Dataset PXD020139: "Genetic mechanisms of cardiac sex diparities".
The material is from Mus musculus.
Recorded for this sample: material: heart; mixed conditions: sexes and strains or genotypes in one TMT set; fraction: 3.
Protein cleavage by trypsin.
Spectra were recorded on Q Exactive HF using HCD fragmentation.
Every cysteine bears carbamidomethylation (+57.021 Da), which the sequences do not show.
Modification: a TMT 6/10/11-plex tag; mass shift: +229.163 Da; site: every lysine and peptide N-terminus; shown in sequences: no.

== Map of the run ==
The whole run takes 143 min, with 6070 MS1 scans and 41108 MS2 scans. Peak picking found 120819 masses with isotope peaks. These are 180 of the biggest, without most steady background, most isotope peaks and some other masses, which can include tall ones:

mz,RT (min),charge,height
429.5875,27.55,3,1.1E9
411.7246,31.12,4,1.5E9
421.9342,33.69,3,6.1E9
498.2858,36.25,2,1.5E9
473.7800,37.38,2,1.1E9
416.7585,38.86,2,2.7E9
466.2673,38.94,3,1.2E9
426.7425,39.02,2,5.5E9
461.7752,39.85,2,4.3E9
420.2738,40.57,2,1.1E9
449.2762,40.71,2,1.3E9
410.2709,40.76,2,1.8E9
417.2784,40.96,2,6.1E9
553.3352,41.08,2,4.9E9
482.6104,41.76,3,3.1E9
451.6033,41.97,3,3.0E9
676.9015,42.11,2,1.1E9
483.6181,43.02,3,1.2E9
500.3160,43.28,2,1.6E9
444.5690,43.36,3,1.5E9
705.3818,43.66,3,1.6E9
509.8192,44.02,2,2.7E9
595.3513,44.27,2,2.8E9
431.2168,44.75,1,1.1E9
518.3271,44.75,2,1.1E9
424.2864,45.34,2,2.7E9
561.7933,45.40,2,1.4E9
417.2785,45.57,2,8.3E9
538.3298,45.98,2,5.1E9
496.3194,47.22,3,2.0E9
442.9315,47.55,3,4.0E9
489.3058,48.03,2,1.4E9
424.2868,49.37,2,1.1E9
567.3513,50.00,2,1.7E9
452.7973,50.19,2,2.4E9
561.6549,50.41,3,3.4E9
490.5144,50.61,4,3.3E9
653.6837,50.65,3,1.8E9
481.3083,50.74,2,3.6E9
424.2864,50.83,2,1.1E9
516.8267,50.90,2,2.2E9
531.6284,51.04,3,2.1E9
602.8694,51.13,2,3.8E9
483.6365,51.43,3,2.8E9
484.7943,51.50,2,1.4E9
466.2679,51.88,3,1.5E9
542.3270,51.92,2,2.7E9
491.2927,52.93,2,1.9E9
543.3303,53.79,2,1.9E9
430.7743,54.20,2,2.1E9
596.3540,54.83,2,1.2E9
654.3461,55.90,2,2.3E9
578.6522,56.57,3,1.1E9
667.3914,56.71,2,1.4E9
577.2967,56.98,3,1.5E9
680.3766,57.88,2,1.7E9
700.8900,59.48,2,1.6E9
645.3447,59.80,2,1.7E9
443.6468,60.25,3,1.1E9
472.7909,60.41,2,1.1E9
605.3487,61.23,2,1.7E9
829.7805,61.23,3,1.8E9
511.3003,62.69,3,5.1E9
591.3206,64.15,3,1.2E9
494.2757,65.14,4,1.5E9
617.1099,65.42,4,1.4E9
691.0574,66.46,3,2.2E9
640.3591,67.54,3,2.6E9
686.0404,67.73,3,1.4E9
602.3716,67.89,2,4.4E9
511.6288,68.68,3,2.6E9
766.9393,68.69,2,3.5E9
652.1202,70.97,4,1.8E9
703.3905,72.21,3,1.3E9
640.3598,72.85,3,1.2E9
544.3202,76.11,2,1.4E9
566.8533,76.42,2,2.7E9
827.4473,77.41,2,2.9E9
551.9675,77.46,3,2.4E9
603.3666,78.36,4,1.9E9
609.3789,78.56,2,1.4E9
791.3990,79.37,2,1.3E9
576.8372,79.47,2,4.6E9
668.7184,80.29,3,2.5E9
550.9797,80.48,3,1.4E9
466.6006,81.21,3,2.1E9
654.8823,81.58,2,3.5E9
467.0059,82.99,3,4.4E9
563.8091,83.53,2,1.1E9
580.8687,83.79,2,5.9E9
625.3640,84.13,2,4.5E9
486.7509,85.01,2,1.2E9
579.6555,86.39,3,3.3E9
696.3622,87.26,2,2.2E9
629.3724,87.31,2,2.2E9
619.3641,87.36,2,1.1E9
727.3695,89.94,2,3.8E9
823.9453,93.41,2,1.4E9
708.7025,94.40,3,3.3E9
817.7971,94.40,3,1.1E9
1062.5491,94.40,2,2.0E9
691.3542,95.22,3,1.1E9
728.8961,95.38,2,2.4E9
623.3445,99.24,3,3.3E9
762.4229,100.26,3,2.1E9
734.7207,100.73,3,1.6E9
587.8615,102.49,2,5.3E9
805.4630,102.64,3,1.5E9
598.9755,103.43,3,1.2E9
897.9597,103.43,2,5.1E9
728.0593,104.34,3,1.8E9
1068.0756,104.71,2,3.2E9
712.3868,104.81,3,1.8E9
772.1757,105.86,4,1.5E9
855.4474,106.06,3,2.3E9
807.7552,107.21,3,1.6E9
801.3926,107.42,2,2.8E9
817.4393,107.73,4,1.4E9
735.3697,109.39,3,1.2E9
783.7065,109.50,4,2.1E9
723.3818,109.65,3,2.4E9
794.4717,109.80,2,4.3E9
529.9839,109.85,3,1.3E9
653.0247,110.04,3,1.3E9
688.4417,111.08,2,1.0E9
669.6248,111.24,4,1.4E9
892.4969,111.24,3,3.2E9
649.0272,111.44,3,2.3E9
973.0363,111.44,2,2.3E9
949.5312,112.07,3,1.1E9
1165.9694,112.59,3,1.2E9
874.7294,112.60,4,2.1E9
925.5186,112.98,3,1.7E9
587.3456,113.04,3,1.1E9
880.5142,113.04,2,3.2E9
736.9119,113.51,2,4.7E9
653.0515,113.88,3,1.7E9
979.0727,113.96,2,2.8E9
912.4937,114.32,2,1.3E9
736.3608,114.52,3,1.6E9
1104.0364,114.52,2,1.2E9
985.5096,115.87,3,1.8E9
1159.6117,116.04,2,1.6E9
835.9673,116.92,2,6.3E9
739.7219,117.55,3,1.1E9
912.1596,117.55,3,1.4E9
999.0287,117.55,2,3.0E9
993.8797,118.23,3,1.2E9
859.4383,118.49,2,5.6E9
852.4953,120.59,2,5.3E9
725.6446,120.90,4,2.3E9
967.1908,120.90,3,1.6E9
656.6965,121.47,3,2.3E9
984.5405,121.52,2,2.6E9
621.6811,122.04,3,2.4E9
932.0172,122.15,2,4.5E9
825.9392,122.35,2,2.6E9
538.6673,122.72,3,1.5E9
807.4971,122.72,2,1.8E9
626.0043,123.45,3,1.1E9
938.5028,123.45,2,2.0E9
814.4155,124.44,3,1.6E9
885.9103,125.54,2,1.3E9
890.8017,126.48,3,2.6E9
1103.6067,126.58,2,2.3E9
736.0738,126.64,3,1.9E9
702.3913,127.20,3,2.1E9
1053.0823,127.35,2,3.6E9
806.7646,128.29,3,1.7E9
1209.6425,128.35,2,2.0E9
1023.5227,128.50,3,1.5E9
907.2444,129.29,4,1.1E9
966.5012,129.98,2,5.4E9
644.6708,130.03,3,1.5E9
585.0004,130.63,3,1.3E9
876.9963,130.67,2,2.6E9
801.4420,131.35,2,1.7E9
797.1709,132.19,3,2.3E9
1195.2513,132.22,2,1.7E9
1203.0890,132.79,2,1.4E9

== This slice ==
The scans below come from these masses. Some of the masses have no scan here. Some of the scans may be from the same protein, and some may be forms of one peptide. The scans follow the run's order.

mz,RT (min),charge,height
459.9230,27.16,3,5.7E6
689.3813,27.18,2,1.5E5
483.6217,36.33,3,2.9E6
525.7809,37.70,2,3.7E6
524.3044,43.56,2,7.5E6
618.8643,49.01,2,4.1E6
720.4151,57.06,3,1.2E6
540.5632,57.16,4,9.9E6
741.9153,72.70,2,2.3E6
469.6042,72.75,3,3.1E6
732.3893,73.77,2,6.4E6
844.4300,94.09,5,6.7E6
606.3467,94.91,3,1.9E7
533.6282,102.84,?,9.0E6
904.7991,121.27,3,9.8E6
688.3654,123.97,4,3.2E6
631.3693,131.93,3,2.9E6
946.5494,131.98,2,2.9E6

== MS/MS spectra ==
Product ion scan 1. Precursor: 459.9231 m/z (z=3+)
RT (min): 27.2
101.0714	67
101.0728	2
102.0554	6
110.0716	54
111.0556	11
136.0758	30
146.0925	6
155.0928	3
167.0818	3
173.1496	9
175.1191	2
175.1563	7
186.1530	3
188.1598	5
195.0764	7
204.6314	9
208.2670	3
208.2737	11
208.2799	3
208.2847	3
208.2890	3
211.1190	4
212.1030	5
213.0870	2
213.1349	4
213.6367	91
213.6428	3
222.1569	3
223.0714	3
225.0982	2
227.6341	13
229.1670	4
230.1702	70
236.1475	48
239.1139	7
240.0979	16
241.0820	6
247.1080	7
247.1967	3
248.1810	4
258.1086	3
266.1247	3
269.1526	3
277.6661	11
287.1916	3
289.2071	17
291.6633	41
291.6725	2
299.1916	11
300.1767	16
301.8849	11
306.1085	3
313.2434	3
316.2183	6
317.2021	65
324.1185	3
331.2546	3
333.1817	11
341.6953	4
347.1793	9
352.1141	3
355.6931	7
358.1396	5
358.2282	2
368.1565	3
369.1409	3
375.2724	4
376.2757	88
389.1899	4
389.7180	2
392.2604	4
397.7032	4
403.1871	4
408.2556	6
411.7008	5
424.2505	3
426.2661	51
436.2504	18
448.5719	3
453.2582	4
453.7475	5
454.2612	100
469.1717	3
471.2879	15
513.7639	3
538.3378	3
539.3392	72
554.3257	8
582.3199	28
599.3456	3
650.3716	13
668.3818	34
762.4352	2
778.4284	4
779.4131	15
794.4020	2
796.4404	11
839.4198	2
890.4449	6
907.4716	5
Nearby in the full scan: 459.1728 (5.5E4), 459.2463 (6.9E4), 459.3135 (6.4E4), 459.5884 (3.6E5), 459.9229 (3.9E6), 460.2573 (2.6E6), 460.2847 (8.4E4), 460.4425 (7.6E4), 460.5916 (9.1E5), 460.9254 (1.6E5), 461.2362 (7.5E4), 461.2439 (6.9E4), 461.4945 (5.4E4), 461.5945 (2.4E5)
Fragment ions:
376.2757 → y1 +K
539.3392 → y2 +Y
668.3818 → y3 +E
796.4404 → y4 +Q
317.2021 → b1 +S
454.2612 → b2 +H
227.6341 → b2 2+
582.3199 → b3 +Q
291.6633 → b3 2+
355.6931 → b4 2+ +Q
839.4198 → b5 +E
650.3716 → y3-H2O
778.4284 → y4-H2O
779.4131 → y4-NH3
389.7180 → y4-H2O 2+
907.4716 → y5-NH3
453.7475 → y5-H2O 2+
436.2504 → b2-H2O
347.1793 → b4-NH3 2+
411.7008 → b5-NH3 2+
289.2071 → a1
426.2661 → a2
554.3257 → a3
240.0979 → int. QE-H2O
258.1086 → int. QE
266.1247 → int. HQ
101.0714 → imm(Q)
102.0554 → imm(E)
110.0716 → imm(H)
136.0758 → imm(Y)
230.1702 → tag ion
Best candidate: SHQQEYK, near certain, 99%
Source protein: Myopalladin (Mypn, Q5DTJ9)

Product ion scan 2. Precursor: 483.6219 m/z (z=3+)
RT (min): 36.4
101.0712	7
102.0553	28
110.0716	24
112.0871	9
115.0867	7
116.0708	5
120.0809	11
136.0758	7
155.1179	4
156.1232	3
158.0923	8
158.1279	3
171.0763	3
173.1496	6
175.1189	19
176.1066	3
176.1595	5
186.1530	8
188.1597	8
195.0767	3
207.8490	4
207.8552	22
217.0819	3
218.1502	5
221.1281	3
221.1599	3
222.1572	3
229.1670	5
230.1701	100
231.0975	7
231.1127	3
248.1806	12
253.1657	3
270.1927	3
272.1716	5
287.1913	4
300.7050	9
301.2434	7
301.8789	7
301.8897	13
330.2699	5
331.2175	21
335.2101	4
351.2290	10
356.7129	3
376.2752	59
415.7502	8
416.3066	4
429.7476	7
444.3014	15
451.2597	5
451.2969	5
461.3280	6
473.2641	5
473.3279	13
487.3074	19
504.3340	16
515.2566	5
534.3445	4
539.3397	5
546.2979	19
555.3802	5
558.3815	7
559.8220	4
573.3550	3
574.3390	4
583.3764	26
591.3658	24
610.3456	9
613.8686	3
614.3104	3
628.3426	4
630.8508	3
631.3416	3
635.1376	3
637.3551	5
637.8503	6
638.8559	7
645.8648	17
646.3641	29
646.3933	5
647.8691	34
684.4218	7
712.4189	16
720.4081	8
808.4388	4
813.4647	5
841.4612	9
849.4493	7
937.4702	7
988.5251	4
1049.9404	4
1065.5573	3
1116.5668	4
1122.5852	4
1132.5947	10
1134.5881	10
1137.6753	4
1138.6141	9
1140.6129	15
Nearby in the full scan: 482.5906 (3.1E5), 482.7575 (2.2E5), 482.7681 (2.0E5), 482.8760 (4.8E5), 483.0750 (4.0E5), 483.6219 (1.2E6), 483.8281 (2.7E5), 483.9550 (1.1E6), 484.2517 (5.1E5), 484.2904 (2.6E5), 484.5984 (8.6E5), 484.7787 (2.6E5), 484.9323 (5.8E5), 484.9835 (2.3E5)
Fragment ions:
376.2752 → y1 +K
504.3340 → y2 +Q
591.3658 → y3 +S
720.4081 → y4 +E
849.4493 → y5 +E
559.8220 → y7 2+ +LR
331.2175 → b1 +T
444.3014 → b2 +L
300.7050 → b3 2+ +R
429.7476 → b5 2+ +EE
473.2641 → b6 2+ +S
487.3074 → y2-NH3
573.3550 → y3-H2O
574.3390 → y3-NH3
988.5251 → y6-NH3
583.3764 → b3-NH3
712.4189 → b4-NH3
356.7129 → b4-NH3 2+
841.4612 → b5-NH3
416.3066 → a2
101.0712 → imm(Q)
102.0553 → imm(E)
112.0871 → imm(R-NH3)
230.1701 → tag ion
Best candidate: TLREESQK, near certain, 99%
Source protein: LOC633594 protein (Mylk3, B2RQL6)

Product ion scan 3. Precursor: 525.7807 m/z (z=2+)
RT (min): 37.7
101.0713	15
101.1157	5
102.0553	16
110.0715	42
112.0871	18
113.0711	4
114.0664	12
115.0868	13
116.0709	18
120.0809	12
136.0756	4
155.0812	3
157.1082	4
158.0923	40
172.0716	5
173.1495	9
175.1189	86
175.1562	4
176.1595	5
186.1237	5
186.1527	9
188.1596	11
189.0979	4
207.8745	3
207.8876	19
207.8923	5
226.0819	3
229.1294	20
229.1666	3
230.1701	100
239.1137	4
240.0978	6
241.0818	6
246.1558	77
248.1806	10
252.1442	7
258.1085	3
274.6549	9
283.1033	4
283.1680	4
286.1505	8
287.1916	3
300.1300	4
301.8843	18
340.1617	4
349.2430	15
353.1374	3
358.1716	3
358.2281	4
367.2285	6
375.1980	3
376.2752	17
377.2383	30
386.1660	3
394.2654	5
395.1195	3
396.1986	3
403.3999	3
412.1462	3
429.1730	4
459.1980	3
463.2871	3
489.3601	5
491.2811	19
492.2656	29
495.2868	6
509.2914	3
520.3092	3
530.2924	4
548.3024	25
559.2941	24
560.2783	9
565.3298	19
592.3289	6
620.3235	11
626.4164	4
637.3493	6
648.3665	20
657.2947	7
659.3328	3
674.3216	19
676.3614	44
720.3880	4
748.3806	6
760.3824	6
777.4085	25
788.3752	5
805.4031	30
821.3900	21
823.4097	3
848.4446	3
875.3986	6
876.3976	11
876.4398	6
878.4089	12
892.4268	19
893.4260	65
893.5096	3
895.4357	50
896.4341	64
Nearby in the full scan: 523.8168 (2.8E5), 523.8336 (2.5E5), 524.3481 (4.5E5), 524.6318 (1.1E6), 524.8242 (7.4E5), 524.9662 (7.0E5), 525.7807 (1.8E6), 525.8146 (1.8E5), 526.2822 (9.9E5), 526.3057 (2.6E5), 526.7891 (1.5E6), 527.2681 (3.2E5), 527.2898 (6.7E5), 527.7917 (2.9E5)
Fragment ions:
175.1189 → y1 +R
246.1558 → y2 +A
375.1980 → y3 +E
560.2783 → y5 +GQ
674.3216 → y6 +N
377.2383 → b1 +F
491.2811 → b2 +N
548.3024 → b3 +G
676.3614 → b4 +Q
805.4031 → b5 +E
876.4398 → b6 +A
157.1082 → y1-H2O
158.0923 → y1-NH3
229.1294 → y2-NH3
358.1716 → y3-NH3
657.2947 → y6-NH3
530.2924 → b3-H2O
659.3328 → b4-NH3
788.3752 → b5-NH3
349.2430 → a1
463.2871 → a2
520.3092 → a3
648.3665 → a4
777.4085 → a5
848.4446 → a6
300.1300 → int. NGQ
386.1660 → int. GQEA
429.1730 → int. NGQE
101.0713 → imm(Q)
102.0553 → imm(E)
112.0871 → imm(R-NH3)
120.0809 → imm(F)
230.1701 → tag ion
Best candidate: FNGQEAR, near certain, 98%
Source protein: Myopalladin (Mypn, Q5DTJ9)

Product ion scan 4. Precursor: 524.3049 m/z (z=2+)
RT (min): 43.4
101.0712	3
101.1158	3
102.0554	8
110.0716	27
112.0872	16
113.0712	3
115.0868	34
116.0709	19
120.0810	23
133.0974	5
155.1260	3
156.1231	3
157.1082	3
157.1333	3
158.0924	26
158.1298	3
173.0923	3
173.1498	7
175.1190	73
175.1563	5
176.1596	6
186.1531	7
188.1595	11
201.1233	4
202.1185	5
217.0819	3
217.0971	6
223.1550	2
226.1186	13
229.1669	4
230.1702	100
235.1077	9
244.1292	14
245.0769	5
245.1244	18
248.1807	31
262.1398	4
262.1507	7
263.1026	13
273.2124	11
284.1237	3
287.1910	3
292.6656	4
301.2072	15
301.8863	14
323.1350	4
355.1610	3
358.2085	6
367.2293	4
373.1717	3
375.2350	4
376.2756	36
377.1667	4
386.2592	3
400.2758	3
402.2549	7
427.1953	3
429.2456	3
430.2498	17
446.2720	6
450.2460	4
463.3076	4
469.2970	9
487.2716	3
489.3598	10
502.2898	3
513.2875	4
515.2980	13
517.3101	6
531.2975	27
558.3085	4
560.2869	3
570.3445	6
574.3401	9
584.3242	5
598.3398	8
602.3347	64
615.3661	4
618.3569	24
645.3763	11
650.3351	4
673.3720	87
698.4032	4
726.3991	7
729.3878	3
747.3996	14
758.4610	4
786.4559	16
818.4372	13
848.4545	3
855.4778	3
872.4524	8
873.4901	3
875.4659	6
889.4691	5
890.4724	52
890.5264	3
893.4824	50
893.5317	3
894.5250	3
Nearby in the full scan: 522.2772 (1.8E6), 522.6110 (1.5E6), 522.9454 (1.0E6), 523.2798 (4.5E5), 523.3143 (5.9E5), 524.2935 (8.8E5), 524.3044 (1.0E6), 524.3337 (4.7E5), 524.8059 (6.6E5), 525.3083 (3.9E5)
Fragment ions:
175.1190 → y1 +R
262.1507 → y2 +S
375.2350 → y3 +L
446.2720 → y4 +A
517.3101 → y5 +A
618.3569 → y6 +T
747.3996 → y7 +E
301.2072 → b1 +A
430.2498 → b2 +E
531.2975 → b3 +T
602.3347 → b4 +A
673.3720 → b5 +A
786.4559 → b6 +L
873.4901 → b7 +S
157.1082 → y1-H2O
158.0924 → y1-NH3
245.1244 → y2-NH3
358.2085 → y3-NH3
429.2456 → y4-NH3
729.3878 → y7-H2O
513.2875 → b3-H2O
584.3242 → b4-H2O
855.4778 → b7-H2O
273.2124 → a1
402.2549 → a2
574.3401 → a4
645.3763 → a5
758.4610 → a6
515.2980 → precursor-H2O 2+
226.1186 → int. TAA-H2O
244.1292 → int. TAA
373.1717 → int. ETAA
102.0554 → imm(E)
112.0872 → imm(R-NH3)
230.1702 → tag ion
Best candidate: AETAALSR, near certain, 99%
Source protein: Smoothelin (Smtn, A0AAQ4VMU7)

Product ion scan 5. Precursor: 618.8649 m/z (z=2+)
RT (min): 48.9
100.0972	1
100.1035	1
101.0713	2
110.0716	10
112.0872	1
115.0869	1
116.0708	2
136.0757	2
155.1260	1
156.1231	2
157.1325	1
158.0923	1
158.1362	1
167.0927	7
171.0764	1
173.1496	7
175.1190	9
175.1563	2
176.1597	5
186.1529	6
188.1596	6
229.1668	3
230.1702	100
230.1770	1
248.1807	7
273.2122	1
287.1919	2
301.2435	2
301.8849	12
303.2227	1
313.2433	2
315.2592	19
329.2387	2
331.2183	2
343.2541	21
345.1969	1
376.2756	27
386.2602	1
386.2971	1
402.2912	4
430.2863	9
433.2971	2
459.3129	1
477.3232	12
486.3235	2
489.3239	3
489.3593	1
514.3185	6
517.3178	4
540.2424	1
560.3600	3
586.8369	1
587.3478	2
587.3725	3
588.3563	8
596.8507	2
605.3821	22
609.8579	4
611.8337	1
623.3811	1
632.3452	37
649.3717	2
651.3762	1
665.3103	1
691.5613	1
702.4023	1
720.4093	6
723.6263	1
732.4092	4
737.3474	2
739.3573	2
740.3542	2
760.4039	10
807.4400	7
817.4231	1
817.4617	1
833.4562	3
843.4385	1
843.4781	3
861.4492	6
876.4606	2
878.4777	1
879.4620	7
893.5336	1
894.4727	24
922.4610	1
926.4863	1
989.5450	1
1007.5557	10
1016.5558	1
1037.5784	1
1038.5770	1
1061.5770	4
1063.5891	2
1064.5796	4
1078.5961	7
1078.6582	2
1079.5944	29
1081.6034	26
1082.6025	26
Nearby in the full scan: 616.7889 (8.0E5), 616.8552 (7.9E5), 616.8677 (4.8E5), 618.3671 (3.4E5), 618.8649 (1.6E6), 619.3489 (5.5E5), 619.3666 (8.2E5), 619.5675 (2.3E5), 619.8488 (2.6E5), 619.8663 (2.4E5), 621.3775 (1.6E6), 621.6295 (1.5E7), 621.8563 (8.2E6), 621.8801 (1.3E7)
Fragment ions:
376.2756 → y1 +K
477.3232 → y2 +T
605.3821 → y3 +Q
720.4093 → y4 +D
807.4400 → y5 +S
894.4727 → y6 +S
343.2541 → b1 +L
430.2863 → b2 +S
517.3178 → b3 +S
632.3452 → b4 +D
760.4039 → b5 +Q
861.4492 → b6 +T
459.3129 → y2-H2O
587.3725 → y3-H2O
588.3563 → y3-NH3
702.4023 → y4-H2O
876.4606 → y6-H2O
843.4385 → b6-H2O
315.2592 → a1
402.2912 → a2
489.3239 → a3
732.4092 → a5
833.4562 → a6
609.8579 → precursor-H2O 2+
101.0713 → imm(Q)
230.1702 → tag ion
Best candidate: LSSDQTK, near certain, 99%
Source protein: Myopalladin (Mypn, Q5DTJ9)

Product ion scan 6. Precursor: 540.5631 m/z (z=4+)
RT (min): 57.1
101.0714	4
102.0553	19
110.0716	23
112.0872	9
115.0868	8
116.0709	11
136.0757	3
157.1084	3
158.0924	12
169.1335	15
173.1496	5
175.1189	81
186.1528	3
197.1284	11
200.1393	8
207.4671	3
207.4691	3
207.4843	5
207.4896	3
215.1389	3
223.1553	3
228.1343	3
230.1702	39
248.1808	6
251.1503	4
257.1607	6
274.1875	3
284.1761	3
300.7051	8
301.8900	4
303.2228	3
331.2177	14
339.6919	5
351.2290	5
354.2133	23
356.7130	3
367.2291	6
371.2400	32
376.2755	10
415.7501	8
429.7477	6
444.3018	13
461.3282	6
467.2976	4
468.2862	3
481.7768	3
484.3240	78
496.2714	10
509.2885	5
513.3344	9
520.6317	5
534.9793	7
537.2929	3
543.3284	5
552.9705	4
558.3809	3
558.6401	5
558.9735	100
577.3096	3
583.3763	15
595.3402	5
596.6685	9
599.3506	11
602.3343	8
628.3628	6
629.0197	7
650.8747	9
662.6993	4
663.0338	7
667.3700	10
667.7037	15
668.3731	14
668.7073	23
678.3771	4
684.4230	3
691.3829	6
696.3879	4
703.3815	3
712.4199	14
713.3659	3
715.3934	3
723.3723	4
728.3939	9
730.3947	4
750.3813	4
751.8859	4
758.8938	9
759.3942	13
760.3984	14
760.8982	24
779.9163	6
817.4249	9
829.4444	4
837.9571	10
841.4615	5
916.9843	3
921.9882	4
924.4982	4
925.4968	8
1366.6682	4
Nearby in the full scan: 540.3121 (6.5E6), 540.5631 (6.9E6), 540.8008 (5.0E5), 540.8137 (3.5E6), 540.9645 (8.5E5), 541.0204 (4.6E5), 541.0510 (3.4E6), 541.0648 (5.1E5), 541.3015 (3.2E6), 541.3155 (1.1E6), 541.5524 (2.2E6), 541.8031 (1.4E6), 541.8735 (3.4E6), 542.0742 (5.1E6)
Fragment ions:
175.1189 → y1 +R
274.1875 → y2 +V
371.2400 → y3 +P
484.3240 → y4 +I
599.3506 → y5 +D
728.3939 → y6 +E
543.3284 → y7 2+ +K
650.8747 → y9 2+ +SQ
715.3934 → y10 2+ +E
779.9163 → y11 2+ +E
331.2177 → b1 +T
444.3018 → b2 +L
300.7051 → b3 2+ +R
429.7477 → b5 2+ +EE
537.2929 → b7 2+ +SQ
520.6317 → b9 3+ +KE
837.9571 → b10 2+ +D
558.9735 → b10 3+
596.6685 → b11 3+ +I
629.0197 → b12 3+ +P
157.1084 → y1-H2O
158.0924 → y1-NH3
257.1607 → y2-NH3
354.2133 → y3-NH3
467.2976 → y4-NH3
583.3763 → b3-NH3
712.4199 → b4-NH3
356.7130 → b4-NH3 2+
841.4615 → b5-NH3
829.4444 → b10-NH3 2+
303.2228 → a1
169.1335 → int. PV-CO
197.1284 → int. PV
602.3343 → int. KED
730.3947 → int. QKED
101.0714 → imm(Q)
102.0553 → imm(E)
112.0872 → imm(R-NH3)
230.1702 → tag ion
Best candidate: TLREESQKEDIPVR with an M+1 precursor, near certain, 99%
Source protein: LOC633594 protein (Mylk3, B2RQL6)

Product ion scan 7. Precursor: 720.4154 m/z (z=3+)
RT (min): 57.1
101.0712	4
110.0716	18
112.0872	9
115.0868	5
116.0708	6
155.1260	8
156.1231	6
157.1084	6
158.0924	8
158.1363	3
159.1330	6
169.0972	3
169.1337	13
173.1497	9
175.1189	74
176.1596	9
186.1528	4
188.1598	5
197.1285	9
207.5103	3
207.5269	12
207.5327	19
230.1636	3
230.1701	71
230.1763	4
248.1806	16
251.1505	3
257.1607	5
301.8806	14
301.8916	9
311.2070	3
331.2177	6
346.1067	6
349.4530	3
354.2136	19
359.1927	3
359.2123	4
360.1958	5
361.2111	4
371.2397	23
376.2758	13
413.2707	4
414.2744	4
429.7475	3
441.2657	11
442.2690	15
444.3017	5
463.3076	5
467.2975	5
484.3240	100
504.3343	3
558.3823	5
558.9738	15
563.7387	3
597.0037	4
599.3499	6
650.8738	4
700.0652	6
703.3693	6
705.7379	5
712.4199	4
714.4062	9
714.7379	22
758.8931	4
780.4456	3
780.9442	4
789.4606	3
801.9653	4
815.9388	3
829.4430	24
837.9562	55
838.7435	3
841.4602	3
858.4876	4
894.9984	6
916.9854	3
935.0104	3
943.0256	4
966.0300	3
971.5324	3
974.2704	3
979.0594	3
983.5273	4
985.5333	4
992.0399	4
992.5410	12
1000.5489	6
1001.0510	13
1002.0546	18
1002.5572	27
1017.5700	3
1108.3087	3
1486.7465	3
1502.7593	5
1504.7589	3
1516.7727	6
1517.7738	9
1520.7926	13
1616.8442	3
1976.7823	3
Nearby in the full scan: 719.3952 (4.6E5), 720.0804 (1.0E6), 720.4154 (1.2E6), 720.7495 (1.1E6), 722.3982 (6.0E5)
Fragment ions:
175.1189 → y1 +R
371.2397 → y3 +PV
484.3240 → y4 +I
599.3499 → y5 +D
650.8738 → y9 2+
331.2177 → b1 +T
444.3017 → b2 +L
858.4876 → b5 +REE
429.7475 → b5 2+
780.4456 → b9 2+
837.9562 → b10 2+ +D
943.0256 → b12 2+ +IP
157.1084 → y1-H2O
158.0924 → y1-NH3
257.1607 → y2-NH3
354.2136 → y3-NH3
467.2975 → y4-NH3
712.4199 → b4-NH3
841.4602 → b5-NH3
829.4430 → b10-NH3 2+
714.4062 → precursor-NH3 3+
101.0712 → imm(Q)
112.0872 → imm(R-NH3)
230.1701 → tag ion
714.7379 → precursor-NH3 3+ iso1
780.9442 → b9 2+ iso1
Best candidate: TLREESQKEDIPVR with an M+1 precursor, near certain, 99%
Source protein: LOC633594 protein (Mylk3, B2RQL6)

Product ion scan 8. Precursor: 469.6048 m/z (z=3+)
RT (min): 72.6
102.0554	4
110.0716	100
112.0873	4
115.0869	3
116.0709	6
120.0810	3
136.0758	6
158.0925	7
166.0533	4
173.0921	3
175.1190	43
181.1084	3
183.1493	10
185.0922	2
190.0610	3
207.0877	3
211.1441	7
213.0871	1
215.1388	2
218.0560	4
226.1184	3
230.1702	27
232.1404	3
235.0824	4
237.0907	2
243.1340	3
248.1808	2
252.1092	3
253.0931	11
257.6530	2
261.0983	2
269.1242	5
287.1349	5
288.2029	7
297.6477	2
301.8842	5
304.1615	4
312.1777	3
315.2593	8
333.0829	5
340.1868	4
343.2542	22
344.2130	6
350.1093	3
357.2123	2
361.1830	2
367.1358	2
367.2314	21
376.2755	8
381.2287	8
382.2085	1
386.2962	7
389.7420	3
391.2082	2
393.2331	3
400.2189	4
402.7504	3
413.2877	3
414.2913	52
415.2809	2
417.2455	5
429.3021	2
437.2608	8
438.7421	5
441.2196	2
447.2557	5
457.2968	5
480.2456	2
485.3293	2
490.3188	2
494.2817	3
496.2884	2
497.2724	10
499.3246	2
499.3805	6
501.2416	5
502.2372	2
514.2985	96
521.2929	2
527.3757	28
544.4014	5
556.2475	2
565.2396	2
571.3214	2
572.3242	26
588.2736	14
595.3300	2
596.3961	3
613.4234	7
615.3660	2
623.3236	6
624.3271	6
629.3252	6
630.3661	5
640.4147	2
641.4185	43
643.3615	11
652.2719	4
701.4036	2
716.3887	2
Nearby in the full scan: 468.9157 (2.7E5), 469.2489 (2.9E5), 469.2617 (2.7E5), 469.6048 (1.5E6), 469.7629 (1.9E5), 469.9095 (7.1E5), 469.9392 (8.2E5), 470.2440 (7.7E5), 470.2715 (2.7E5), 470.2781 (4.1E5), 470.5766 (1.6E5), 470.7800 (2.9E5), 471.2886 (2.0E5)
Fragment ions:
175.1190 → y1 +R
304.1615 → y2 +E
417.2455 → y3 +L
514.2985 → y4 +P
257.6530 → y4 2+
629.3252 → y5 +D
343.2542 → b1 +L
414.2913 → b2 +A
527.3757 → b3 +I
641.4185 → b4 +N
389.7420 → b5 2+ +H
447.2557 → b6 2+ +D
158.0925 → y1-NH3
287.1349 → y2-NH3
400.2189 → y3-NH3
496.2884 → y4-H2O
497.2724 → y4-NH3
381.2287 → b5-NH3 2+
438.7421 → b6-NH3 2+
315.2593 → a1
386.2962 → a2
499.3805 → a3
613.4234 → a4
183.1493 → int. PL-CO
185.0922 → int. DP-CO
211.1441 → int. PL
213.0871 → int. DP
215.1388 → int. LE-CO
243.1340 → int. LE
252.1092 → int. NH
253.0931 → int. HD
340.1868 → int. PLE
367.1358 → int. NHD
102.0554 → imm(E)
110.0716 → imm(H)
112.0873 → imm(R-NH3)
230.1702 → tag ion
Best candidate: LAINHDPLER, near certain, 99%
Source protein: Myopalladin (Mypn, Q5DTJ9)

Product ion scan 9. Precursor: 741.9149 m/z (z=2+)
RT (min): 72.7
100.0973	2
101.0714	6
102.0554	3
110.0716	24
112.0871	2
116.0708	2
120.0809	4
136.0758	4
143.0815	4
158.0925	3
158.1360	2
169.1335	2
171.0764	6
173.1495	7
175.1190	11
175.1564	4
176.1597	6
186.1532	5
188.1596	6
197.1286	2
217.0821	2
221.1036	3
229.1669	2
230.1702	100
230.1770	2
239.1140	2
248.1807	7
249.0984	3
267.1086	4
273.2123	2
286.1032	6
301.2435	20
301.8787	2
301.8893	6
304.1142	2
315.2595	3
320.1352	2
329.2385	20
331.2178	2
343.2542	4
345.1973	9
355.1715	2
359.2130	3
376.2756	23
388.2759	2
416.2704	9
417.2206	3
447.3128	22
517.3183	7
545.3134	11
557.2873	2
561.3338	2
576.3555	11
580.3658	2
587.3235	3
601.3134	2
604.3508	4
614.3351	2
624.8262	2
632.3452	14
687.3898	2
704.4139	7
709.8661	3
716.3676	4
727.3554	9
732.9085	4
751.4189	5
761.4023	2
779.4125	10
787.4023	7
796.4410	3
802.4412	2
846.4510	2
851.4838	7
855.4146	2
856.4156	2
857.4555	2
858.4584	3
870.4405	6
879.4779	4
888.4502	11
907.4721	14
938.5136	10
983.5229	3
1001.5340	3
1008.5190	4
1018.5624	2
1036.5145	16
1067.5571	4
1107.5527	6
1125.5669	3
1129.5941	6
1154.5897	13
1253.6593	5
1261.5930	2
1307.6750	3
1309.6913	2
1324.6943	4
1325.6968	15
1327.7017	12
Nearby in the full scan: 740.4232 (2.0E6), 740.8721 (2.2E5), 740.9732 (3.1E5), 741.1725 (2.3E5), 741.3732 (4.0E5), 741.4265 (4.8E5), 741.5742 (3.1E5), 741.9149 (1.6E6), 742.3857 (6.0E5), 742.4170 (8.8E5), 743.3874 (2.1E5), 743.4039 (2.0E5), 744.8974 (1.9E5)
Fragment ions: no assignments
Best candidate: not identified

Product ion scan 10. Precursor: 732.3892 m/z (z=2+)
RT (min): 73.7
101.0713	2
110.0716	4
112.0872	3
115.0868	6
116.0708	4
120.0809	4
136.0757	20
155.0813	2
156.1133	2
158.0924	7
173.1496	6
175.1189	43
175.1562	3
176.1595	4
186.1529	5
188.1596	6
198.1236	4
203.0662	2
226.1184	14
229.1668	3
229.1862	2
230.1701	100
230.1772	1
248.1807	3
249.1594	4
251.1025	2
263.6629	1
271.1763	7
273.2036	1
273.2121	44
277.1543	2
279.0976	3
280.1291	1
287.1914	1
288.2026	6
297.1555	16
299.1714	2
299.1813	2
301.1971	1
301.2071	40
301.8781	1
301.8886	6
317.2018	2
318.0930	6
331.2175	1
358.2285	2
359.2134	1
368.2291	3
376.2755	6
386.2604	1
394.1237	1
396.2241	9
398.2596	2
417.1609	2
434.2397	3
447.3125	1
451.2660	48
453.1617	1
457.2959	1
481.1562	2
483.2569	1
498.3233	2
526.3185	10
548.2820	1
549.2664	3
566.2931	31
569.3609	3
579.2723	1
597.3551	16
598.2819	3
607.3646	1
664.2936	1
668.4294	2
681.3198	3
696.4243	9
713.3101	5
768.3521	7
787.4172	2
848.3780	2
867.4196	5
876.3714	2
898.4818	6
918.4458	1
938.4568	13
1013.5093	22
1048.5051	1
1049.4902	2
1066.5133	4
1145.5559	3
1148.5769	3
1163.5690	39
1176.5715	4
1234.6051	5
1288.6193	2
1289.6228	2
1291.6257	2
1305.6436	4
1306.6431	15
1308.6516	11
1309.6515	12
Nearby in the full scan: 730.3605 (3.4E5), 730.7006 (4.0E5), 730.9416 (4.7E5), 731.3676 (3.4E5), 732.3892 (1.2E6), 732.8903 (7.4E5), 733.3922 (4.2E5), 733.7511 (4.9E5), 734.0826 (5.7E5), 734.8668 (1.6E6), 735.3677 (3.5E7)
Fragment ions:
175.1189 → y1 +R
288.2026 → y2 +I
451.2660 → y3 +Y
566.2931 → y4 +D
681.3198 → y5 +D
768.3521 → y6 +S
867.4196 → y7 +V
938.4568 → y8 +A
1066.5133 → y9 +Q
1163.5690 → y10 +P
301.2071 → b1 +A
398.2596 → b2 +P
526.3185 → b3 +Q
597.3551 → b4 +A
696.4243 → b5 +V
898.4818 → b7 +SD
1013.5093 → b8 +D
1176.5715 → b9 +Y
158.0924 → y1-NH3
271.1763 → y2-NH3
434.2397 → y3-NH3
548.2820 → y4-H2O
549.2664 → y4-NH3
664.2936 → y5-NH3
1048.5051 → y9-H2O
1049.4902 → y9-NH3
1145.5559 → y10-H2O
273.2121 → a1
498.3233 → a3
569.3609 → a4
668.4294 → a5
1148.5769 → a9
198.1236 → int. PQ-CO
203.0662 → int. SD
226.1184 → int. PQ
249.1594 → int. YI-CO
251.1025 → int. DY-CO
277.1543 → int. YI
279.0976 → int. DY
297.1555 → int. PQA
299.1714 → int. QAV
318.0930 → int. SDD
394.1237 → int. DDY
396.2241 → int. PQAV
417.1609 → int. VSDD
481.1562 → int. SDDY
483.2569 → int. PQAVS
598.2819 → int. PQAVSD
101.0713 → imm(Q)
112.0872 → imm(R-NH3)
136.0757 → imm(Y)
230.1701 → tag ion
Best candidate: APQAVSDDYIR, near certain, 99%
Source protein: Myopalladin (Mypn, Q5DTJ9)

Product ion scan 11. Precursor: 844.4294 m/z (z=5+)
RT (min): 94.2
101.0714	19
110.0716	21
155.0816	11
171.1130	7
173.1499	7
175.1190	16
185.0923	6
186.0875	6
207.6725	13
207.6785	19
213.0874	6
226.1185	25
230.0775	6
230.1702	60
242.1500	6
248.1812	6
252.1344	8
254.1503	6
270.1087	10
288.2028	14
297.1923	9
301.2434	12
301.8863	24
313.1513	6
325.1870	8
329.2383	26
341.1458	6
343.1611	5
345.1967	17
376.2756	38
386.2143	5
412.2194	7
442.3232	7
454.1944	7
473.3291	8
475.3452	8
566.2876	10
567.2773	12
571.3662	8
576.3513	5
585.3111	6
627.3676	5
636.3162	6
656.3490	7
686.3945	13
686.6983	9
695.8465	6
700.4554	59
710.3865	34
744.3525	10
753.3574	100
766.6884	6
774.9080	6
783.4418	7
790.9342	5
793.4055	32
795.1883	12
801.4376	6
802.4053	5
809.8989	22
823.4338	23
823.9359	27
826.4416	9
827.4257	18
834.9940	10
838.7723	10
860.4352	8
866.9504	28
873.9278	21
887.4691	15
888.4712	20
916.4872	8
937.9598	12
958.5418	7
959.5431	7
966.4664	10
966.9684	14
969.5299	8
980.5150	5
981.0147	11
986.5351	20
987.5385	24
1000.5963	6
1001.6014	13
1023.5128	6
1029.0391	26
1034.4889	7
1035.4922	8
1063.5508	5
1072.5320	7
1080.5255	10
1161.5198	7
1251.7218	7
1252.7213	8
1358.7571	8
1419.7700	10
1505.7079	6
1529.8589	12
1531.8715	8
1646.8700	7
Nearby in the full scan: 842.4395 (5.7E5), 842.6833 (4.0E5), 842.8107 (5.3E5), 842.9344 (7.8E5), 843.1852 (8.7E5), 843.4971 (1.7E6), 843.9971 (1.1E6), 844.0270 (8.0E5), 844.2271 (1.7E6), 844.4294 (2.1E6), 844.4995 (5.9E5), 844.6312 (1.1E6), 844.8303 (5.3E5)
Fragment ions:
175.1190 → y1 +R
386.2143 → y4 +GPG
585.3111 → y6 +AQ
656.3490 → y7 +A
793.4055 → y8 +H
1419.7700 → y12
710.3865 → y12 2+
774.9080 → y13 2+ +E
823.4338 → y14 2+ +P
866.9504 → y15 2+ +S
916.4872 → y16 2+ +V
980.5150 → y18 2+ +GA
1029.0391 → y19 2+ +P
345.1967 → b1 +D
802.4053 → b4 +WRD
566.2876 → b7 2+ +ETV
695.8465 → b10 2+ +GTT
1505.7079 → b11 +D
753.3574 → b11 2+
809.8989 → b12 2+ +L
873.9278 → b13 2+ +Q
937.9598 → b14 2+ +Q
966.4664 → b15 2+ +G
1080.5255 → b17 2+ +ID
636.3162 → b9-H2O 2+
744.3525 → b11-H2O 2+
226.1185 → int. PGA
270.1087 → int. DPG
325.1870 → int. PGAV
341.1458 → int. DPGA
412.2194 → int. PGAVS
627.3676 → int. PGKD
101.0714 → imm(Q)
110.0716 → imm(H)
230.1702 → tag ion
823.9359 → y14 2+ iso1
966.9684 → b15 2+ iso1
981.0147 → y18 2+ iso1
Best candidate: DWRDETVGTTDLQQGIDPGAVSPEPGKDHAAQGPGR with an M+2 precursor, near certain, 99%
Source protein: LOC633594 protein (Mylk3, B2RQL6)

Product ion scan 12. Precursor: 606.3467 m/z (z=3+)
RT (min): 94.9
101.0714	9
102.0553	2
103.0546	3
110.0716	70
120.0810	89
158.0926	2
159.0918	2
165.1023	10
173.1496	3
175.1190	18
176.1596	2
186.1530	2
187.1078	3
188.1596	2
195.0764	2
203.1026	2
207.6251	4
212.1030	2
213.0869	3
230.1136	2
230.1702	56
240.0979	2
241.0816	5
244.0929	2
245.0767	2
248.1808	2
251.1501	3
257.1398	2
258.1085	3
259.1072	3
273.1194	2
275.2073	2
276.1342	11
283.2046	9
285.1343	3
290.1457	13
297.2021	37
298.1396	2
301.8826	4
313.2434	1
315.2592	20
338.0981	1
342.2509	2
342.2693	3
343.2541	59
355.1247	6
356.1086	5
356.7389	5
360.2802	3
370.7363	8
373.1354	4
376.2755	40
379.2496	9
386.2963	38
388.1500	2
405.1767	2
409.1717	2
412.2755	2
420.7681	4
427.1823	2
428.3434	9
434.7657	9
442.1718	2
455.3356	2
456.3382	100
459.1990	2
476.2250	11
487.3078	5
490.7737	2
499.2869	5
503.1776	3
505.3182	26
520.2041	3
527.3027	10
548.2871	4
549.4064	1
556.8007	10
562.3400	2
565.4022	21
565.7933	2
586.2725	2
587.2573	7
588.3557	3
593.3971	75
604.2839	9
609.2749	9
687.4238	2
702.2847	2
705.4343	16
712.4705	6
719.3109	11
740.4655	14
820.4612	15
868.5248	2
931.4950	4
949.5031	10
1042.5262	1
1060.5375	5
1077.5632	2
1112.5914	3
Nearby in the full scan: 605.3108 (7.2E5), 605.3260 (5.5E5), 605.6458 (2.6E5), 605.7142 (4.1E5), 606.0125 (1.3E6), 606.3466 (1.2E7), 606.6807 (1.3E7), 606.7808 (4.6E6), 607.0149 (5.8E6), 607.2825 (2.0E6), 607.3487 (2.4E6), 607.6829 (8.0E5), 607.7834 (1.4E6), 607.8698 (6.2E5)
Fragment ions:
376.2755 → y1 +K
505.3182 → y2 +E
705.4343 → y4 +VT
820.4612 → y5 +D
949.5031 → y6 +E
1077.5632 → y7 +Q
343.2541 → b1 +L
456.3382 → b2 +L
593.3971 → b3 +H
297.2021 → b3 2+
740.4655 → b4 +F
370.7363 → b4 2+
868.5248 → b5 +Q
434.7657 → b5 2+
499.2869 → b6 2+ +E
1112.5914 → b7 +D
556.8007 → b7 2+
487.3078 → y2-H2O
588.3557 → y3-H2O
687.4238 → y4-H2O
931.4950 → y6-H2O
1060.5375 → y7-NH3
490.7737 → b6-NH3 2+
548.2871 → b7-NH3 2+
315.2592 → a1
428.3434 → a2
565.4022 → a3
712.4705 → a4
230.1136 → int. QE-CO
240.0979 → int. QE-H2O
245.0767 → int. ED
251.1501 → int. LH
257.1398 → int. HF-CO
258.1085 → int. QE
276.1342 → int. FQ
285.1343 → int. HF
355.1247 → int. QED-H2O
373.1354 → int. QED
405.1767 → int. FQE
520.2041 → int. FQED
101.0714 → imm(Q)
102.0553 → imm(E)
110.0716 → imm(H)
120.0810 → imm(F)
230.1702 → tag ion
Best candidate: LLHFQEDVTEK, near certain, 99%
Source protein: LOC633594 protein (Mylk3, B2RQL6)

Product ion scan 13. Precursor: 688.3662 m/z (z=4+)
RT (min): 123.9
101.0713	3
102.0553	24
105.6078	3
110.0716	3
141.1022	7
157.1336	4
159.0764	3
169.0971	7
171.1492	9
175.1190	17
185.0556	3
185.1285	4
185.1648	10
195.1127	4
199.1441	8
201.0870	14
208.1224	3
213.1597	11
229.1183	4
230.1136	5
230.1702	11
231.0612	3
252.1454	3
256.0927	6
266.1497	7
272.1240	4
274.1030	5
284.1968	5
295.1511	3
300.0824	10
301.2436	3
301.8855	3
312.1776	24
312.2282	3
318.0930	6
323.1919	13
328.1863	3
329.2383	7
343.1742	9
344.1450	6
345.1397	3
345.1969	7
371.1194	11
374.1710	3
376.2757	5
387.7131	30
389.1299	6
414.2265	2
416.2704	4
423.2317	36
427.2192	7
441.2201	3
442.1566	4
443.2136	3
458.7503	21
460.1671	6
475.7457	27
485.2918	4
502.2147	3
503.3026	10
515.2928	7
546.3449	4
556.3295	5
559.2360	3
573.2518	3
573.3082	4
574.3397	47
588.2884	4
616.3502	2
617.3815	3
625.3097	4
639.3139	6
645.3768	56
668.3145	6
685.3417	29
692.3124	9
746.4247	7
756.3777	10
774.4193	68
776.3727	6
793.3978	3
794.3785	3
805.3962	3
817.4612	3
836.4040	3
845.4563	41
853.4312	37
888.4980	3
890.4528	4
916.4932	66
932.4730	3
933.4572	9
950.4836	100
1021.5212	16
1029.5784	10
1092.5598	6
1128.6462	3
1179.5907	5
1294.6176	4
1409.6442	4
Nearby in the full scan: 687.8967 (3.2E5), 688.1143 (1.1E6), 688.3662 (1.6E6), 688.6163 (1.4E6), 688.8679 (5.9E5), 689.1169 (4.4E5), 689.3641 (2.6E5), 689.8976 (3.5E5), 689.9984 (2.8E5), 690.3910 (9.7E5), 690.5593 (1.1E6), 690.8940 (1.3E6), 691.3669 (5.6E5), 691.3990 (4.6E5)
Fragment ions:
175.1190 → y1 +R
312.1776 → y2 +H
441.2201 → y3 +E
588.2884 → y4 +F
685.3417 → y5 +P
343.1742 → y5 2+
229.1183 → y5 3+
756.3777 → y6 +A
853.4312 → y7 +P
427.2192 → y7 2+
950.4836 → y8 +P
475.7457 → y8 2+
1021.5212 → y9 +A
1092.5598 → y10 +A
1179.5907 → y11 +S
1294.6176 → y12 +D
1409.6442 → y13 +D
329.2383 → b1 +V
416.2704 → b2 +S
503.3026 → b3 +S
574.3397 → b4 +A
645.3768 → b5 +A
774.4193 → b6 +E
845.4563 → b7 +A
916.4932 → b8 +A
1029.5784 → b9 +I
1128.6462 → b10 +V
295.1511 → y2-NH3
668.3145 → y5-NH3
836.4040 → y7-NH3
932.4730 → y8-H2O
933.4572 → y8-NH3
485.2918 → b3-H2O
556.3295 → b4-H2O
301.2436 → a1
546.3449 → a4
617.3815 → a5
746.4247 → a6
817.4612 → a7
888.4980 → a8
141.1022 → int. AP-CO
157.1336 → int. AI-CO
159.0764 → int. SA
169.0971 → int. AP
171.1492 → int. VV-CO
185.1285 → int. AI
185.1648 → int. IV-CO
195.1127 → int. PP
199.1441 → int. VV
201.0870 → int. AE
213.1597 → int. IV
230.1136 → int. SAA
231.0612 → int. DD
256.0927 → int. DSA-H2O
266.1497 → int. APP
272.1240 → int. AAE
274.1030 → int. DSA
284.1968 → int. AIV
300.0824 → int. DDS-H2O
312.2282 → int. IVV
318.0930 → int. DDS
328.1863 → int. VLD
344.1450 → int. LDD
345.1397 → int. DSAA
374.1710 → int. PFE
389.1299 → int. DDSA
443.2136 → int. VLDD
639.3139 → int. PPAPFE
102.0553 → imm(E)
110.0716 → imm(H)
230.1702 → tag ion
Best candidate: VSSAAEAAIVVLDDSAAPPAPFEHR with an M+1 precursor, near certain, 99%
Source protein: LOC633594 protein (Mylk3, B2RQL6)

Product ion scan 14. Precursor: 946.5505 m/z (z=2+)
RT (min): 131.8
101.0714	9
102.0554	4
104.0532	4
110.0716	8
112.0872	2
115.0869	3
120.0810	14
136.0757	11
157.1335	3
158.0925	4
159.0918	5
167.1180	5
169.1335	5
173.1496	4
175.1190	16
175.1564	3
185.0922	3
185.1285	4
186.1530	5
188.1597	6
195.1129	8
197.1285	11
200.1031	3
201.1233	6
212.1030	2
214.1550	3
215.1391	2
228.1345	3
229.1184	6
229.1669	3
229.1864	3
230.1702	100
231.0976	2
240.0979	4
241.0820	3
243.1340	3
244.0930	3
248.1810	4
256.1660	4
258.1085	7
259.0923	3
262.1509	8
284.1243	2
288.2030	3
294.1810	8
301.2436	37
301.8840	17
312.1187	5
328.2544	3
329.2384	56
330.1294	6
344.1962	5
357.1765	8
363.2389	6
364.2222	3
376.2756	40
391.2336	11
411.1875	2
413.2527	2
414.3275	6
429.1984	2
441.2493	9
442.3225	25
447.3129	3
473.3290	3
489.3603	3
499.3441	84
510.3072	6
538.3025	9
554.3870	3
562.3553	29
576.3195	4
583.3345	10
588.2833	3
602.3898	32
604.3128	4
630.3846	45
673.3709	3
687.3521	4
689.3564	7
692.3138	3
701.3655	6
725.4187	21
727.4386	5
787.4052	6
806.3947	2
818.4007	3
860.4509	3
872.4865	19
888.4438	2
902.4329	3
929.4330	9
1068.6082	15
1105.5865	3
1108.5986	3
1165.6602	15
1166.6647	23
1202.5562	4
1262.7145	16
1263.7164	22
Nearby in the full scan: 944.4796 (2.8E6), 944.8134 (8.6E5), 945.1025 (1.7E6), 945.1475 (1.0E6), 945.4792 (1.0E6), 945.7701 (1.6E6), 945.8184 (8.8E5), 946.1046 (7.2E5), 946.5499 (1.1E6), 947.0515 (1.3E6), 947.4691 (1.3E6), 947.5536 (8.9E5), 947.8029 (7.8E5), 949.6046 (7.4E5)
Fragment ions:
376.2756 → y1 +K
562.3553 → y2 +W
725.4187 → y3 +Y
872.4865 → y4 +F
1068.6082 → y6 +PV
1165.6602 → y7 +P
583.3345 → y7 2+
1262.7145 → y8 +P
329.2384 → b1 +V
442.3225 → b2 +I
499.3441 → b3 +G
630.3846 → b4 +M
727.4386 → b5 +P
301.2436 → a1
414.3275 → a2
602.3898 → a4
167.1180 → int. PP-CO
169.1335 → int. PV-CO
195.1129 → int. PP
197.1285 → int. PV
294.1810 → int. PPV
344.1962 → int. PVF
391.2336 → int. PPPV
441.2493 → int. PPVF
538.3025 → int. PPPVF
604.3128 → int. PPVFY
701.3655 → int. PPPVFY
104.0532 → imm(M)
120.0810 → imm(F)
136.0757 → imm(Y)
159.0918 → imm(W)
230.1702 → tag ion
1263.7164 → y8 iso1
Best candidate: VIGMPPPVFYWK, near certain, 99%
Source protein: Myopalladin (Mypn, Q5DTJ9)

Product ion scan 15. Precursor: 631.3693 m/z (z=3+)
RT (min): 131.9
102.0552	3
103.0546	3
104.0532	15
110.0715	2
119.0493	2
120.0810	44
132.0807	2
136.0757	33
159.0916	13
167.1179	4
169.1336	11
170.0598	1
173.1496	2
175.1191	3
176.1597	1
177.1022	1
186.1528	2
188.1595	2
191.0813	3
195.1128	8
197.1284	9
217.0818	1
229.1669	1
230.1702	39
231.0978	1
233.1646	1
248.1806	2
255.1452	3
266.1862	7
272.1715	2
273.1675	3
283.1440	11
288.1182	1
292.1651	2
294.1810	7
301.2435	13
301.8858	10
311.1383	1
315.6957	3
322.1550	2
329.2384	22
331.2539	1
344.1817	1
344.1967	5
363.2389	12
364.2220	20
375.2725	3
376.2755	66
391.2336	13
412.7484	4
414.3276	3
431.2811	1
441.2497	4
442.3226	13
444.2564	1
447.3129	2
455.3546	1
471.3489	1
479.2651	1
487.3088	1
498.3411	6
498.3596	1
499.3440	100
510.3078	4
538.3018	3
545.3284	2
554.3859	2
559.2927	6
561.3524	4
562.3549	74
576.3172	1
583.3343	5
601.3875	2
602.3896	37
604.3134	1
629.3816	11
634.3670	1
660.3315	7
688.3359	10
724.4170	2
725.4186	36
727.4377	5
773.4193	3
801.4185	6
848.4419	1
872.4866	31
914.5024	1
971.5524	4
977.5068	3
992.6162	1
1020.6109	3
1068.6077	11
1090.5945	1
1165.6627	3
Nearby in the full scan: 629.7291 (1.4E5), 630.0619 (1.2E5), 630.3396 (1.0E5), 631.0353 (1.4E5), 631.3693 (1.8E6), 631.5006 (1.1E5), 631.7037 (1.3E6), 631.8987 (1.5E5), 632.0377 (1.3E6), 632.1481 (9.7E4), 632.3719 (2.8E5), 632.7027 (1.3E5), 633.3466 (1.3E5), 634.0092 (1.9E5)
The same neutral mass as scan 14, in a different charge state and at about the same time. Shared peaks include that scan's b5, y1, y2, y3, y4, y6, y7 and y7 2+.
Fragment ions:
376.2755 → y1 +K
562.3549 → y2 +W
725.4186 → y3 +Y
872.4866 → y4 +F
971.5524 → y5 +V
1068.6077 → y6 +P
1165.6627 → y7 +P
583.3343 → y7 2+
329.2384 → b1 +V
442.3226 → b2 +I
499.3440 → b3 +G
727.4377 → b5 +MP
1020.6109 → b8 +PPV
545.3284 → y2-NH3
273.1675 → y2-NH3 2+
301.2435 → a1
414.3276 → a2
471.3489 → a3
992.6162 → a8
167.1179 → int. PP-CO
169.1336 → int. PV-CO
195.1128 → int. PP
197.1284 → int. PV
283.1440 → int. FY-CO
292.1651 → int. PPP
294.1810 → int. PPV
311.1383 → int. FY
344.1967 → int. PVF
391.2336 → int. PPPV
441.2497 → int. PPVF
538.3018 → int. PPPVF
604.3134 → int. PPVFY
104.0532 → imm(M)
120.0810 → imm(F)
136.0757 → imm(Y)
159.0916 → imm(W)
230.1702 → tag ion
Best candidate: VIGMPPPVFYWK, near certain, 99%
Source protein: Myopalladin (Mypn, Q5DTJ9)
Another precursor seems to contribute: VDDEILGFISEATPR/3 at m/z 631.01, with y1 175.1191, y2 272.1715, y4 444.2564, b3 559.2927, y6 660.3315, b4 688.3359, y7 773.4193, b5 801.4185, b6 914.5024, y9 977.5068, y10 1090.5945

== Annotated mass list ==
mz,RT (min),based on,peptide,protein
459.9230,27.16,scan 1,SHQQEYK,Mypn
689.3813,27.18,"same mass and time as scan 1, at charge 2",SHQQEYK,Mypn
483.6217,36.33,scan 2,TLREESQK,Mylk3
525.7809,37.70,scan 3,FNGQEAR,Mypn
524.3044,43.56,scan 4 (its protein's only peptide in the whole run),AETAALSR,Smtn (rests on one peptide)
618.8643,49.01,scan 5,LSSDQTK,Mypn
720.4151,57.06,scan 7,TLREESQKEDIPVR with an M+1 precursor,Mylk3
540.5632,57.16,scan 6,TLREESQKEDIPVR with an M+1 precursor,Mylk3
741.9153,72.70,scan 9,unassigned,-
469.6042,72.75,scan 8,LAINHDPLER,Mypn
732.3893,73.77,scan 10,APQAVSDDYIR,Mypn
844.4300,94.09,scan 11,DWRDETVGTTDLQQGIDPGAVSPEPGKDHAAQGPGR with an M+2 precursor,Mylk3
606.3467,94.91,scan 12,LLHFQEDVTEK,Mylk3
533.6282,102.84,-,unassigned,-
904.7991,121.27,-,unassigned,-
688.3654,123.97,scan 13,VSSAAEAAIVVLDDSAAPPAPFEHR with an M+1 precursor,Mylk3
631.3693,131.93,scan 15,VIGMPPPVFYWK,Mypn
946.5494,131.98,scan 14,VIGMPPPVFYWK,Mypn

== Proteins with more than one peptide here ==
- Scans 1, 3, 5, 8, 10, 14 and 15: 6 peptides of Myopalladin (Mypn, Q5DTJ9). These scans cover residues 79-88, 98-104, 629-635, 863-873, 894-900 and 1190-1201 of its 1315 residues.
- Scans 2, 6, 7, 11, 12 and 13: 5 peptides of LOC633594 protein (Mylk3, B2RQL6). These scans cover residues 42-52, 190-203, 411-446 and 452-476 of its 787 residues.